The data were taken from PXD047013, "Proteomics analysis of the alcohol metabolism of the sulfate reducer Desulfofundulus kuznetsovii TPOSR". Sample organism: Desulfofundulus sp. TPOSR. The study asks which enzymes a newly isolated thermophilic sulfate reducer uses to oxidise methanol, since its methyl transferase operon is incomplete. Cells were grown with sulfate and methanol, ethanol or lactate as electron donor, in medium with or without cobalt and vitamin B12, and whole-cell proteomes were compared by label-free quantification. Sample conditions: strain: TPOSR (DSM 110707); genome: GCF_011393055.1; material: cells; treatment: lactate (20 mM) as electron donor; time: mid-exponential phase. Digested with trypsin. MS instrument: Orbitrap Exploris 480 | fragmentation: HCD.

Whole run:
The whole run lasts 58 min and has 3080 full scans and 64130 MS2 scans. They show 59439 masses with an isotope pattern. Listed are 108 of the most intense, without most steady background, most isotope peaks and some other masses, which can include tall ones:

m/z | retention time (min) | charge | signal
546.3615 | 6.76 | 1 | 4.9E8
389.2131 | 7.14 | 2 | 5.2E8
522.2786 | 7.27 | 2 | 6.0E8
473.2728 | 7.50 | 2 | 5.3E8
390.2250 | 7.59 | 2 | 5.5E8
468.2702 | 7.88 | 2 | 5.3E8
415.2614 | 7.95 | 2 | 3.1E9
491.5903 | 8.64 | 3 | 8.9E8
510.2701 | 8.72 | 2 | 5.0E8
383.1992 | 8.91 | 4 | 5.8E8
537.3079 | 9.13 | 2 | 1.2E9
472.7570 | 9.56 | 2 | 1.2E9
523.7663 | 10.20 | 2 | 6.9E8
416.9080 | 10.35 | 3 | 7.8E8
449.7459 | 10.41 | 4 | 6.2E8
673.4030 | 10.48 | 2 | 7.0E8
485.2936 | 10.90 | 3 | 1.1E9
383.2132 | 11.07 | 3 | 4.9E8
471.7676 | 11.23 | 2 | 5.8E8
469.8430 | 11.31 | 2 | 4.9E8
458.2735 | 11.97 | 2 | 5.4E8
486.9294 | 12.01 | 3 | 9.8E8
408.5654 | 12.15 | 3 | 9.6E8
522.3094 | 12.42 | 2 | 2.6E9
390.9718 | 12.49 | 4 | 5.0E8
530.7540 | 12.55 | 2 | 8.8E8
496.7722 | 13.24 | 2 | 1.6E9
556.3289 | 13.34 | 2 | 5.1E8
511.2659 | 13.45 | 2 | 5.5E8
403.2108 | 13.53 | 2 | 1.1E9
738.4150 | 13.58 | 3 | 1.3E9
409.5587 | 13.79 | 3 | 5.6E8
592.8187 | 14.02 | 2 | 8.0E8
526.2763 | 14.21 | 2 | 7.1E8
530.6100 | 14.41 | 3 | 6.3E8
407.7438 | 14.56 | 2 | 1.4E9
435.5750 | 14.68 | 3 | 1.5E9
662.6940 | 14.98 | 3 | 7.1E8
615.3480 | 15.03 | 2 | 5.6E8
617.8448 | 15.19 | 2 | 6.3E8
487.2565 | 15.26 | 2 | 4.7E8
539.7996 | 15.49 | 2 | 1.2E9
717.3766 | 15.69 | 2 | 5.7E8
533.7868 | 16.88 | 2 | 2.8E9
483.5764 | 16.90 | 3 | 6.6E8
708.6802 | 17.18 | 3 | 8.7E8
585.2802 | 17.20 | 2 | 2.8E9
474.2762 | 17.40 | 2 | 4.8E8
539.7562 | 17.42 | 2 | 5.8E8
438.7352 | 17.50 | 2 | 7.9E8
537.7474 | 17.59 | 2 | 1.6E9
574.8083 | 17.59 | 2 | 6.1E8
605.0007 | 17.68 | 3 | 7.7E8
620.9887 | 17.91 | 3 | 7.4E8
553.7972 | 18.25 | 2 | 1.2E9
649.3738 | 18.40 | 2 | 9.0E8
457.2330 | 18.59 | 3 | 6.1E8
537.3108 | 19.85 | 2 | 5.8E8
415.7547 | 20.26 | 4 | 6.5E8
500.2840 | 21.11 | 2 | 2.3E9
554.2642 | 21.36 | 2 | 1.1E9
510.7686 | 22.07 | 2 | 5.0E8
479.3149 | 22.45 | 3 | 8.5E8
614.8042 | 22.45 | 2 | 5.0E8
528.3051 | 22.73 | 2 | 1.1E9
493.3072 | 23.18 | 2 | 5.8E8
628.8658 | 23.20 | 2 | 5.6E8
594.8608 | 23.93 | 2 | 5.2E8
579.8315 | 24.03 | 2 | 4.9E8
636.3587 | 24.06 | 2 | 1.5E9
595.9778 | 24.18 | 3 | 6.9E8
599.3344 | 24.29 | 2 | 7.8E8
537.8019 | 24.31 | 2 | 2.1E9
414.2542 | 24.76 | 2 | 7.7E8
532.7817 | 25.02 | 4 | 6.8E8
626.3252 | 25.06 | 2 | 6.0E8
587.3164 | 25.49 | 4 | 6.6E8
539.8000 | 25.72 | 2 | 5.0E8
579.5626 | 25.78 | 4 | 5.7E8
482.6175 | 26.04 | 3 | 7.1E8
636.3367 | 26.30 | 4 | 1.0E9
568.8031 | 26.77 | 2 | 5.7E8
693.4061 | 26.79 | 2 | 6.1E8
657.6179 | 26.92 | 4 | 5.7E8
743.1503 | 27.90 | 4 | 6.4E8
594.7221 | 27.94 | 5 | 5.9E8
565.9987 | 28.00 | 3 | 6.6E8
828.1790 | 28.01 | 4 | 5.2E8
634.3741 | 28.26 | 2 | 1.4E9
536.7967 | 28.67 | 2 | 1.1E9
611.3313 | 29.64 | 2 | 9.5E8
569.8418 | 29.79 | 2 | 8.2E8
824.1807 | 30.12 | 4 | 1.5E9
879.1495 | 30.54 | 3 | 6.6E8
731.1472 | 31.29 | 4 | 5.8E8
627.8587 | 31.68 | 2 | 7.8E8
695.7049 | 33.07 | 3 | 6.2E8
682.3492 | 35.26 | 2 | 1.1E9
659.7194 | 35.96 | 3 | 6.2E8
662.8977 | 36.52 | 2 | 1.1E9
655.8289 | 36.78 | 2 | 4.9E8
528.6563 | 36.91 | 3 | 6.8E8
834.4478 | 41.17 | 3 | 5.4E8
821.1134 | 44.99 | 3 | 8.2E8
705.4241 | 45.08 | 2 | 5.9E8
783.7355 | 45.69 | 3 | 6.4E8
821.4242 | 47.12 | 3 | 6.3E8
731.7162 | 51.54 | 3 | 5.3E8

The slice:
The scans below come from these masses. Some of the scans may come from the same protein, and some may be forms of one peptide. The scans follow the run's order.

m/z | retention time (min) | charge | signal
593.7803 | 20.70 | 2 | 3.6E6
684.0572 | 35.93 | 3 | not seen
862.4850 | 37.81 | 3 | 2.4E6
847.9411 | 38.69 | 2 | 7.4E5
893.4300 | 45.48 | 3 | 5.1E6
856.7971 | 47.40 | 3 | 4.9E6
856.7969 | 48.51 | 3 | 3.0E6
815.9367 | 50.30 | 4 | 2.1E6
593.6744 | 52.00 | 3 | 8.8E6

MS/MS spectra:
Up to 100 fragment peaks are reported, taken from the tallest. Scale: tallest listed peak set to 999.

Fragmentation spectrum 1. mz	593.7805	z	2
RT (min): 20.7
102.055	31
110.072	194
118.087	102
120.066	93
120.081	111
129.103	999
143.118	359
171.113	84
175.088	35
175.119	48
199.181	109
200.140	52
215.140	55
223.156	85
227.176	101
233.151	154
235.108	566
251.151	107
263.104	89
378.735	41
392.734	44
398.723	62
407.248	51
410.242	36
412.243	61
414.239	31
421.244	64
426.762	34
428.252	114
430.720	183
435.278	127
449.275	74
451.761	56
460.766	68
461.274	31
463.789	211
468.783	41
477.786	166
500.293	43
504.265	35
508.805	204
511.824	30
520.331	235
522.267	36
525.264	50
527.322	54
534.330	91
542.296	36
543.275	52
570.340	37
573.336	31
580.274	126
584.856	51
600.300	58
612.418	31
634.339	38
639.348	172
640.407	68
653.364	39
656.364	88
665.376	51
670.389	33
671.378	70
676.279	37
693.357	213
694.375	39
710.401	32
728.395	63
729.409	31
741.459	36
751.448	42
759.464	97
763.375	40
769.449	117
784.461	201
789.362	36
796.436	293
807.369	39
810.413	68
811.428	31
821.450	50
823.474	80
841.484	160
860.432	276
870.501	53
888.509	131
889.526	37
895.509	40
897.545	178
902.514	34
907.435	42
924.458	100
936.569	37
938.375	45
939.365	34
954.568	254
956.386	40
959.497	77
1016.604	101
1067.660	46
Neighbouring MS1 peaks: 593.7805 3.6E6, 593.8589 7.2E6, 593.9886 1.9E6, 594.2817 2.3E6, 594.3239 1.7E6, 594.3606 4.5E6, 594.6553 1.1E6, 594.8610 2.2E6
Peak labels:
110.072	imm H
118.087	y1
120.081	imm F
235.108	a2
263.104	b2
542.296	y5
639.348	y6
810.413	y8
907.435	y9-NH3
924.458	y9
938.375	b9-H2O
939.365	b9-NH3
956.386	b9
Best hit: DFNGNPHSSIV
Assignment confidence: 85%
Could also be: other (confidence 15%)
Protein: Glyceraldehyde-3-phosphate dehydrogenase (SAMN02745219_00963, A0A1M6DLS5, Desulfofundulus thermosubterraneus)

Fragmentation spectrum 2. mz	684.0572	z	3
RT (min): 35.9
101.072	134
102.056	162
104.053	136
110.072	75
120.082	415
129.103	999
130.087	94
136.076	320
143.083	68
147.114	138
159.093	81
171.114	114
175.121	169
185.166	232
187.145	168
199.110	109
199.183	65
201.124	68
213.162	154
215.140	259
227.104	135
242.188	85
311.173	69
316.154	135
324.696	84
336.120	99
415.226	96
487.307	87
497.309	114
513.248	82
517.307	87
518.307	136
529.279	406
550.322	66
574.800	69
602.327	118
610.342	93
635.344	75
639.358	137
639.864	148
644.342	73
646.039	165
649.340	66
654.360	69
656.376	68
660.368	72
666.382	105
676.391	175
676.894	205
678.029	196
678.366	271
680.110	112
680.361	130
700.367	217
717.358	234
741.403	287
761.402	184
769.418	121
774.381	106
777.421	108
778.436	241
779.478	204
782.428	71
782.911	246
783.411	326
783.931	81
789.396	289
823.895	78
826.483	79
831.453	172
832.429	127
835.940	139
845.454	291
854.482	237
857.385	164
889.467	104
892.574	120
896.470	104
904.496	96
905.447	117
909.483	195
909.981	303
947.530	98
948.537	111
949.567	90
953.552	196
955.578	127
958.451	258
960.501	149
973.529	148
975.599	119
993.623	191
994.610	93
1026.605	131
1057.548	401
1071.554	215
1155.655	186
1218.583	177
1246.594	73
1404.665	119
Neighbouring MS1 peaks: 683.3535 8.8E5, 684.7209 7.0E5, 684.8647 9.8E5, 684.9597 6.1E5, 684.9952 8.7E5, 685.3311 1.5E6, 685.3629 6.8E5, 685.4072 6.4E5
Peak labels:
102.056	a1
129.103	y1-H2O
130.087	y1-NH3
147.114	y1
201.124	y2-NH3
215.140	a2
324.696	b6-H2O^2
497.309	b9^2
529.279	y9^2
666.382	b6
678.366	prec-NH3^3
741.403	y13^2
779.478	b7
831.453	y7
892.574	b8
904.496	y16^2
960.501	y8
975.599	b9-H2O
993.623	b9
1057.548	y9
Best hit: EIGRIPLLTPEEEIELAK
Assignment confidence: 99%
Protein: RNA polymerase sigma factor SigA (sigA, A0A1M6A647, Desulfofundulus thermosubterraneus)

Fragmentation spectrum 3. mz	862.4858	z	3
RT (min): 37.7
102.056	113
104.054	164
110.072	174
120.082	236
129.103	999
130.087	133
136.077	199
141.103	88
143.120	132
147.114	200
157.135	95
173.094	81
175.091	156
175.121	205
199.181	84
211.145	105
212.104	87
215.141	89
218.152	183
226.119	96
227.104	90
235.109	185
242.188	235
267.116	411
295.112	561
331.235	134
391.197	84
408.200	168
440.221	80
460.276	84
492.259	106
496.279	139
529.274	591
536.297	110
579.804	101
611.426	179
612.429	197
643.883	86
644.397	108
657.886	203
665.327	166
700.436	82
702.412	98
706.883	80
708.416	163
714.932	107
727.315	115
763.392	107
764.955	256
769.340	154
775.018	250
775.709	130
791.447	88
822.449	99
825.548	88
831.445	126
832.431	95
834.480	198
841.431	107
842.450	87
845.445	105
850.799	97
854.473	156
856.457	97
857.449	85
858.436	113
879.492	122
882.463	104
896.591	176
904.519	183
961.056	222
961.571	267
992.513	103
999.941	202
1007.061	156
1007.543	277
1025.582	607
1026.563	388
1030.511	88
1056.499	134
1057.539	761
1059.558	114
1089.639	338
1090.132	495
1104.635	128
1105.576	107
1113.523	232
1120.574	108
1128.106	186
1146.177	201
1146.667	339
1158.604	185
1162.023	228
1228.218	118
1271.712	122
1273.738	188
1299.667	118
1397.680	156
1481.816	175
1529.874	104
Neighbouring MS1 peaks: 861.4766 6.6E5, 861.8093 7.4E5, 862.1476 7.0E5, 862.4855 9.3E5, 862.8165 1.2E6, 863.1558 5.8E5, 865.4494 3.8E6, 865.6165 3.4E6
Compared with scan 2, this peptide measures about 535.29 Da heavier. Recurring here: that scan's y1, y7, y9 and y9^2. Moved by the same mass, divided by the ion's charge: that scan's b9^2 to 764.955 (b13^2 here).
Peak labels:
102.056	imm E
104.054	imm M
129.103	y1-H2O
130.087	y1-NH3
136.077	imm Y
147.114	y1
218.152	y2
267.116	a2
295.112	b2
331.235	y3
408.200	b3
460.276	y4
496.279	b8^2
529.274	y9^2
536.297	b4
579.804	y10^2
657.886	b11^2
665.327	b5
702.412	y6
727.315	internal PEEEIE
764.955	b13^2
831.445	y7
904.519	y16^2
961.056	y17^2
1007.061	b17^2
1025.582	y18^2
1057.539	y9
1089.639	y19^2
1090.132	y19^2 isotope
1104.635	b9
1128.106	b19^2
1146.177	y20^2
1158.604	y10
1481.816	y13
Best hit: MYLKEIGRIPLLTPEEEIELAK
Assignment confidence: 99%
Protein: RNA polymerase sigma factor SigA (sigA, A0A1M6A647, Desulfofundulus thermosubterraneus)

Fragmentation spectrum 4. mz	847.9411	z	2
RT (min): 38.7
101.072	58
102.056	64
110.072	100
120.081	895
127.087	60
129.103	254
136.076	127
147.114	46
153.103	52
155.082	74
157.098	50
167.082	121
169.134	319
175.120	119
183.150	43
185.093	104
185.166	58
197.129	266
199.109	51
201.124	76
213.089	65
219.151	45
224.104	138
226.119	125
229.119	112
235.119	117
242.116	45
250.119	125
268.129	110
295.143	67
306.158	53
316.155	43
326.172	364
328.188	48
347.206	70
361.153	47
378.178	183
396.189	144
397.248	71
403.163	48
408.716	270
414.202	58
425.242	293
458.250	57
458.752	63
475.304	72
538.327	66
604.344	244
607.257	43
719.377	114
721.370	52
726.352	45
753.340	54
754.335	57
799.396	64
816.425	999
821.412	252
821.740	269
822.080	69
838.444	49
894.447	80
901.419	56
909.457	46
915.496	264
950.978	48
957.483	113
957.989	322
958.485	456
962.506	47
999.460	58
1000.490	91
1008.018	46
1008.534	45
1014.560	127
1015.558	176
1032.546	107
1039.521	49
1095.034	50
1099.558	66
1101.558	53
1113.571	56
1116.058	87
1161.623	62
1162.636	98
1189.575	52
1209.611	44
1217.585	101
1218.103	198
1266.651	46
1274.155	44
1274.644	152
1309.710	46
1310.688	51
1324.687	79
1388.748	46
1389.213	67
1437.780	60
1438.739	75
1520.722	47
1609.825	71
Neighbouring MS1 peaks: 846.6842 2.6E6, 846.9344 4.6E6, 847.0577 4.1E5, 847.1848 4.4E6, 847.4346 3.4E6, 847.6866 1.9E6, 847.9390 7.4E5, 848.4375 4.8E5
Peak labels: -
Best hit: no confident match
Several fragments fit a peptide of similar m/z: AGPSTPVEVLGFSEVPHAGDQFFVVPDEKTAR [z=4] - y1 175.120, b3 226.119, y3 347.206, b5 414.202, y5 604.344, y7 816.425, y8 915.496, b11 1008.534, y9 1014.560, y10 1161.623

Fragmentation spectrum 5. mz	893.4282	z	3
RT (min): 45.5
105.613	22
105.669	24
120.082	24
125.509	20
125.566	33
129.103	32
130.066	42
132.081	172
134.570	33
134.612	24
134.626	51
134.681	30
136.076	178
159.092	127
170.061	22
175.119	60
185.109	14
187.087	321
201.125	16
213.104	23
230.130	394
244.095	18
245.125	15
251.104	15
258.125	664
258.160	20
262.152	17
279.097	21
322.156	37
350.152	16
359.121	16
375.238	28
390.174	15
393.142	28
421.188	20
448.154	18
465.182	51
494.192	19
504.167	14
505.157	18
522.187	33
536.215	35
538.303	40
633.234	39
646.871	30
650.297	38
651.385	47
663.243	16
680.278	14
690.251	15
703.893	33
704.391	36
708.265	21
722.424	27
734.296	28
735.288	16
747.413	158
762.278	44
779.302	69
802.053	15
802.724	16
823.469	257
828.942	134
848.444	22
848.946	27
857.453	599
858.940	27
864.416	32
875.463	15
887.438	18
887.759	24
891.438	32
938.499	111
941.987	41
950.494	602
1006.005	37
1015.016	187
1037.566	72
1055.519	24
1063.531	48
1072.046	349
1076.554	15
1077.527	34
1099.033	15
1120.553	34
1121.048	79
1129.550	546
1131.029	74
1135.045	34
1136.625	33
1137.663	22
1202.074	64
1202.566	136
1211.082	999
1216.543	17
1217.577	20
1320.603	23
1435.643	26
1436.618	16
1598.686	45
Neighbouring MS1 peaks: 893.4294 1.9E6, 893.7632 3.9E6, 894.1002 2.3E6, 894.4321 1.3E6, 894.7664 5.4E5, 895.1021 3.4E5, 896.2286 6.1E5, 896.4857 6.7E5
Peak labels:
136.076	imm Y
159.092	imm W
175.119	y1
201.125	internal LS
230.130	a2
244.095	internal NE
245.125	y2-NH3
251.104	internal YS
258.125	b2
262.152	y2
279.097	internal YD
322.156	internal WY-CO
350.152	internal WY
359.121	internal DNE
375.238	y3
393.142	internal YDN
421.188	b3
465.182	internal WYD
522.187	internal YDNE
536.215	b4
538.303	y4
633.234	b5-NH3
646.871	y11^2
651.385	y5
703.893	y12^2
704.391	y12^2 isotope
722.424	y6
747.413	y13^2
762.278	b6-NH3
779.302	b6
823.469	y7
828.942	y14^2
848.444	y15-H2O^2
848.946	y15-NH3^2
857.453	y15^2
887.759	prec-NH3^3
938.499	y8
941.987	y16-NH3^2
950.494	y16^2
1006.005	y17-H2O^2
1015.016	y17^2
1037.566	y9
1063.531	y18-NH3^2
1072.046	y18^2
1120.553	y19-H2O^2
1121.048	y19-H2O^2 isotope
1129.550	y19^2
1136.625	y10
1202.074	y20-H2O^2
1202.566	y20-NH3^2
1211.082	y20^2
Best hit: AWYDNEWGYSNRVVDTALYLSR
Assignment confidence: 99%
Protein: Glyceraldehyde-3-phosphate dehydrogenase (SAMN02745219_00963, A0A1M6DLS5, Desulfofundulus thermosubterraneus)

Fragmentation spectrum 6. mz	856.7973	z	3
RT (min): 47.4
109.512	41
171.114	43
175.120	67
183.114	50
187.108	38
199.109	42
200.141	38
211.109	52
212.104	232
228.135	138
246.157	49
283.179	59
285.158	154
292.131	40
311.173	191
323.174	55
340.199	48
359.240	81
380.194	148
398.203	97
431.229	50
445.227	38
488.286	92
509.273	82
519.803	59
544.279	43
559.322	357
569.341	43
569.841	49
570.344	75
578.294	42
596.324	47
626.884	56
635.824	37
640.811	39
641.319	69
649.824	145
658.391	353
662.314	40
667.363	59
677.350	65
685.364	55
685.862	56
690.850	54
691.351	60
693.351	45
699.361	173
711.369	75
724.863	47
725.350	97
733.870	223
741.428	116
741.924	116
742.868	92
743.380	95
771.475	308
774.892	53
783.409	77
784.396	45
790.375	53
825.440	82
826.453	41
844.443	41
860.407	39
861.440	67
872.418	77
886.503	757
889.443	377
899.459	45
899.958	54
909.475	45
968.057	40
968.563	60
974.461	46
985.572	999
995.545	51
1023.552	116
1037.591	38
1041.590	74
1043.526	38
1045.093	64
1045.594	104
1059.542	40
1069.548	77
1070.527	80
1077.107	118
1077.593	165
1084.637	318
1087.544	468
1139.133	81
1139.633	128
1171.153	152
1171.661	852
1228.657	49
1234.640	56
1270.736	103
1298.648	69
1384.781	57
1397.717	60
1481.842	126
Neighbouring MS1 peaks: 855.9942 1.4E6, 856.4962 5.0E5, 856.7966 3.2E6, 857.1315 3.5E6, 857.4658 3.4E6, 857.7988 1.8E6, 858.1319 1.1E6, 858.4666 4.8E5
Peak labels:
171.114	internal VA
175.120	y1
187.108	internal VS
199.109	internal PT
200.141	a2
211.109	b2-NH3
212.104	internal PN
228.135	b2
246.157	y2
285.158	b3
311.173	internal PNV
359.240	y3
398.203	internal PNVS
445.227	b8^2
488.286	y4
509.273	internal PTPNV
544.279	b10^2
559.322	y5
640.811	b12-H2O^2
641.319	b12-NH3^2
649.824	b12^2
658.391	y6
690.850	b13-NH3^2
691.351	b13-NH3^2 isotope
699.361	b13^2
733.870	b14-H2O^2
741.428	y14^2
741.924	y14^2 isotope
742.868	b14^2
771.475	y7
783.409	b15-H2O^2
790.375	b7
825.440	b8-CH4SO
872.418	b8-NH3
886.503	y8
889.443	b8
899.459	b17^2
899.958	b17^2 isotope
968.057	y18^2
968.563	y18^2 isotope
985.572	y9
1023.552	b10-CH4SO
1041.590	y19^2
1045.093	y20-CH4SO^2
1045.594	y20-CH4SO^2 isotope
1059.542	a10
1070.527	b10-NH3
1077.107	y20^2
1084.637	y10
1087.544	b10
1171.661	y11
1234.640	b12-CH4SO
1270.736	y12
1298.648	b12
1384.781	y13
1397.717	b13
1481.842	y14
Best hit: LNGMAM(+15.99)RVPTPNVSVVDLVAELAR
Assignment confidence: 95%
Protein: Glyceraldehyde-3-phosphate dehydrogenase (SAMN02745219_00963, A0A1M6DLS5, Desulfofundulus thermosubterraneus)

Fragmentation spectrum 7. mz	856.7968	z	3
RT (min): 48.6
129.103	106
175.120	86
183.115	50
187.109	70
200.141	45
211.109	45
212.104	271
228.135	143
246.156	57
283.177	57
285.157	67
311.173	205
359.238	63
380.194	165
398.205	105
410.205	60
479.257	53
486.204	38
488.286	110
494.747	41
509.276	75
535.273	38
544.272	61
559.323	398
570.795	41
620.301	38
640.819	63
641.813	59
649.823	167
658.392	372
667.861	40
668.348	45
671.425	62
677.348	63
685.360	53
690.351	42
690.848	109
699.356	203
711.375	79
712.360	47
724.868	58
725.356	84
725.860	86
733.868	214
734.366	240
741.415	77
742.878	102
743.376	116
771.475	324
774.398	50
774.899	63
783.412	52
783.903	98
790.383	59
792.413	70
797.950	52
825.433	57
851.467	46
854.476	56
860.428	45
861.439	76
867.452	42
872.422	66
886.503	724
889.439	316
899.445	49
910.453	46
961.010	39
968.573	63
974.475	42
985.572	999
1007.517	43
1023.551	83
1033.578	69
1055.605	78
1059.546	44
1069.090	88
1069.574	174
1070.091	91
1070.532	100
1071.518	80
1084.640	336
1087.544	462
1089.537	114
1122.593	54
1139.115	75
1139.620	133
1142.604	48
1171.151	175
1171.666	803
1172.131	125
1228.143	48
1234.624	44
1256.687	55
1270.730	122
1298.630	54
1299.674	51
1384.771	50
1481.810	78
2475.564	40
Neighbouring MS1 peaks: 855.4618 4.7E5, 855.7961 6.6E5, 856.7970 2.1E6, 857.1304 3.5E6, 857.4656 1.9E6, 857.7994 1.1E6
The same precursor as scan 6. A modification may sit on another residue here, which would move the fragments between the two sites. The peaks in common include that scan's y7, y8, y9, y10, y11, y12, y13 and y14^2.
Peak labels:
175.120	y1
187.109	internal VS
200.141	a2
211.109	b2-NH3
212.104	internal PN
228.135	b2
246.156	y2
285.157	b3
311.173	internal PNV
359.238	y3
398.205	internal PNVS
410.205	internal PTPN
486.204	b5-NH3
488.286	y4
509.276	internal PTPNV
535.273	b10-H2O^2
544.272	b10^2
559.323	y5
640.819	b12-H2O^2
649.823	b12^2
658.392	y6
690.351	b13-H2O^2
690.848	b13-NH3^2
699.356	b13^2
733.868	b14-H2O^2
734.366	b14-NH3^2
741.415	y14^2
742.878	b14^2
743.376	b14^2 isotope
771.475	y7
783.412	b15-H2O^2
783.903	b15-NH3^2
790.383	b7
792.413	b15^2
872.422	b8-NH3
886.503	y8
889.439	b8
899.445	b17^2
985.572	y9
1033.578	y19^2
1059.546	a10
1069.090	y20^2
1070.532	b10-NH3
1084.640	y10
1087.544	b10
1142.604	y21^2
1171.666	y11
1228.143	y23^2
1270.730	y12
1298.630	b12
1384.771	y13
1481.810	y14
Best hit: LNGM(+15.99)AMRVPTPNVSVVDLVAELAR
Assignment confidence: 98%
Protein: Glyceraldehyde-3-phosphate dehydrogenase (SAMN02745219_00963, A0A1M6DLS5, Desulfofundulus thermosubterraneus)

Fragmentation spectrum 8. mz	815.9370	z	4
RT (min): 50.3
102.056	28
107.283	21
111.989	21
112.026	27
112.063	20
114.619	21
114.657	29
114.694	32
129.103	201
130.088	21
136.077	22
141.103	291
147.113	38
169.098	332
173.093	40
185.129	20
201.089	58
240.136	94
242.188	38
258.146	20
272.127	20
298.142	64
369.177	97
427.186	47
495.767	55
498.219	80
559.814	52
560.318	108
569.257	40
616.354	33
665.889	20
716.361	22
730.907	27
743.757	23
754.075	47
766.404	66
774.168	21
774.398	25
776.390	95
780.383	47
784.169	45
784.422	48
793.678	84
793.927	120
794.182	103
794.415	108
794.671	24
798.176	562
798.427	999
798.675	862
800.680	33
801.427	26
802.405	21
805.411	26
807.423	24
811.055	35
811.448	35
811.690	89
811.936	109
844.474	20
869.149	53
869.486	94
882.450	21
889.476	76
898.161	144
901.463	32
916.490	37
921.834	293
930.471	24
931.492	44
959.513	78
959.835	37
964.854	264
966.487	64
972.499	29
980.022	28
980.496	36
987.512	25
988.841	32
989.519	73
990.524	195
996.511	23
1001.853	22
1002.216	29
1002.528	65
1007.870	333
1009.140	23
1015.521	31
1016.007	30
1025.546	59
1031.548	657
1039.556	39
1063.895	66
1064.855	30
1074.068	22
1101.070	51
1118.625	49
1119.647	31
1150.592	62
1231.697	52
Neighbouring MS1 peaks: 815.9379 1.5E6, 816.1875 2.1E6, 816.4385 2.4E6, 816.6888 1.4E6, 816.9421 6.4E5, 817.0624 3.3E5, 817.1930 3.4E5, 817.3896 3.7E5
Peak labels:
102.056	imm E
129.103	y1-H2O
130.088	y1-NH3
136.077	imm Y
141.103	a2
147.113	y1
169.098	b2
173.093	internal AE-CO
201.089	internal AE
240.136	b3
242.188	internal LK
258.146	y2-NH3
298.142	internal PAE
369.177	b4
427.186	internal PAEE
495.767	y8^2
498.219	b5
559.814	y9^2
560.318	y4
569.257	b6
616.354	y10^2
665.889	y11^2
716.361	b13^2
776.390	y6
780.383	b14^2
798.176	y27^4
798.427	y27^4 isotope
798.675	y27^4 2nd isotope
811.690	prec-NH3^4
811.936	prec-NH3^4 isotope
869.149	y21^3
869.486	y21^3 isotope
889.476	y7
898.161	y22^3
901.463	b16^2
921.834	y23^3
964.854	y24^3
972.499	y8-H2O
980.022	y16^2
990.524	y8
1007.870	y25^3
1015.521	b18^2
1031.548	y26^3
1063.895	y27^3
1118.625	y9
1231.697	y10
Best hit: APAEEASYTLLREQLEEVLKTLTDREQK
Assignment confidence: 99%
Protein: RNA polymerase sigma factor SigA (sigA, A0A1M6A647, Desulfofundulus thermosubterraneus)

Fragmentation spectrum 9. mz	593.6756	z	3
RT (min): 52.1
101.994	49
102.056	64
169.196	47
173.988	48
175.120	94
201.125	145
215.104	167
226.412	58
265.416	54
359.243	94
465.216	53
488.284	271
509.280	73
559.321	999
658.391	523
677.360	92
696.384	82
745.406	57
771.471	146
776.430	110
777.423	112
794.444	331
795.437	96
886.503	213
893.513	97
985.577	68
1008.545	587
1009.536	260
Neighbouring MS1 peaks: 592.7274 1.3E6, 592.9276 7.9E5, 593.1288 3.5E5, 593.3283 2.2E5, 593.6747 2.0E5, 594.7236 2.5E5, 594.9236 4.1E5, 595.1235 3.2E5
Relative to scan 7, the neutral mass is about 789.36 Da lighter. Shared peaks include that scan's y1, y3, y4, y5, y6, y7, y8 and y9.
Peak labels:
102.056	imm E
175.120	y1
215.104	internal VD
359.243	y3
488.284	y4
509.280	b5
559.321	y5
658.391	y6
677.360	b7-H2O
771.471	y7
776.430	b8-H2O
777.423	b8-NH3
794.444	b8
886.503	y8
893.513	b9
985.577	y9
1008.545	b10
Best hit: VPTPNVSVVDLVAELAR
Assignment confidence: 98%
Protein: Glyceraldehyde-3-phosphate dehydrogenase (SAMN02745219_00963, A0A1M6DLS5, Desulfofundulus thermosubterraneus)

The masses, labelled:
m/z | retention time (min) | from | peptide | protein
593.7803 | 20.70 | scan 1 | DFNGNPHSSIV | Glyceraldehyde-3-phosphate dehydrogenase (A0A1M6DLS5)
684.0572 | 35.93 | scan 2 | EIGRIPLLTPEEEIELAK | sigA
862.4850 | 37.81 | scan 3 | MYLKEIGRIPLLTPEEEIELAK | sigA
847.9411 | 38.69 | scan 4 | unknown | -
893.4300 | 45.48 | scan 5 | AWYDNEWGYSNRVVDTALYLSR | Glyceraldehyde-3-phosphate dehydrogenase (A0A1M6DLS5)
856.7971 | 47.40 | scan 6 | LNGMAM(+15.99)RVPTPNVSVVDLVAELAR | Glyceraldehyde-3-phosphate dehydrogenase (A0A1M6DLS5)
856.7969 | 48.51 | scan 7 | LNGM(+15.99)AMRVPTPNVSVVDLVAELAR | Glyceraldehyde-3-phosphate dehydrogenase (A0A1M6DLS5)
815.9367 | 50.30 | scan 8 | APAEEASYTLLREQLEEVLKTLTDREQK | sigA
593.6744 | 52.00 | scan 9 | VPTPNVSVVDLVAELAR | Glyceraldehyde-3-phosphate dehydrogenase (A0A1M6DLS5)

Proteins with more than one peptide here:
- Scans 1, 5, 6, 7 and 9: 4 peptides of Glyceraldehyde-3-phosphate dehydrogenase (SAMN02745219_00963, A0A1M6DLS5, Desulfofundulus thermosubterraneus). These scans cover residues 227-250, 284-294 and 311-332 of its 335 residues.
- Scans 2, 3 and 8: 3 peptides of RNA polymerase sigma factor SigA (sigA, A0A1M6A647, Desulfofundulus thermosubterraneus). These scans cover residues 96-117 and 281-308 of its 363 residues.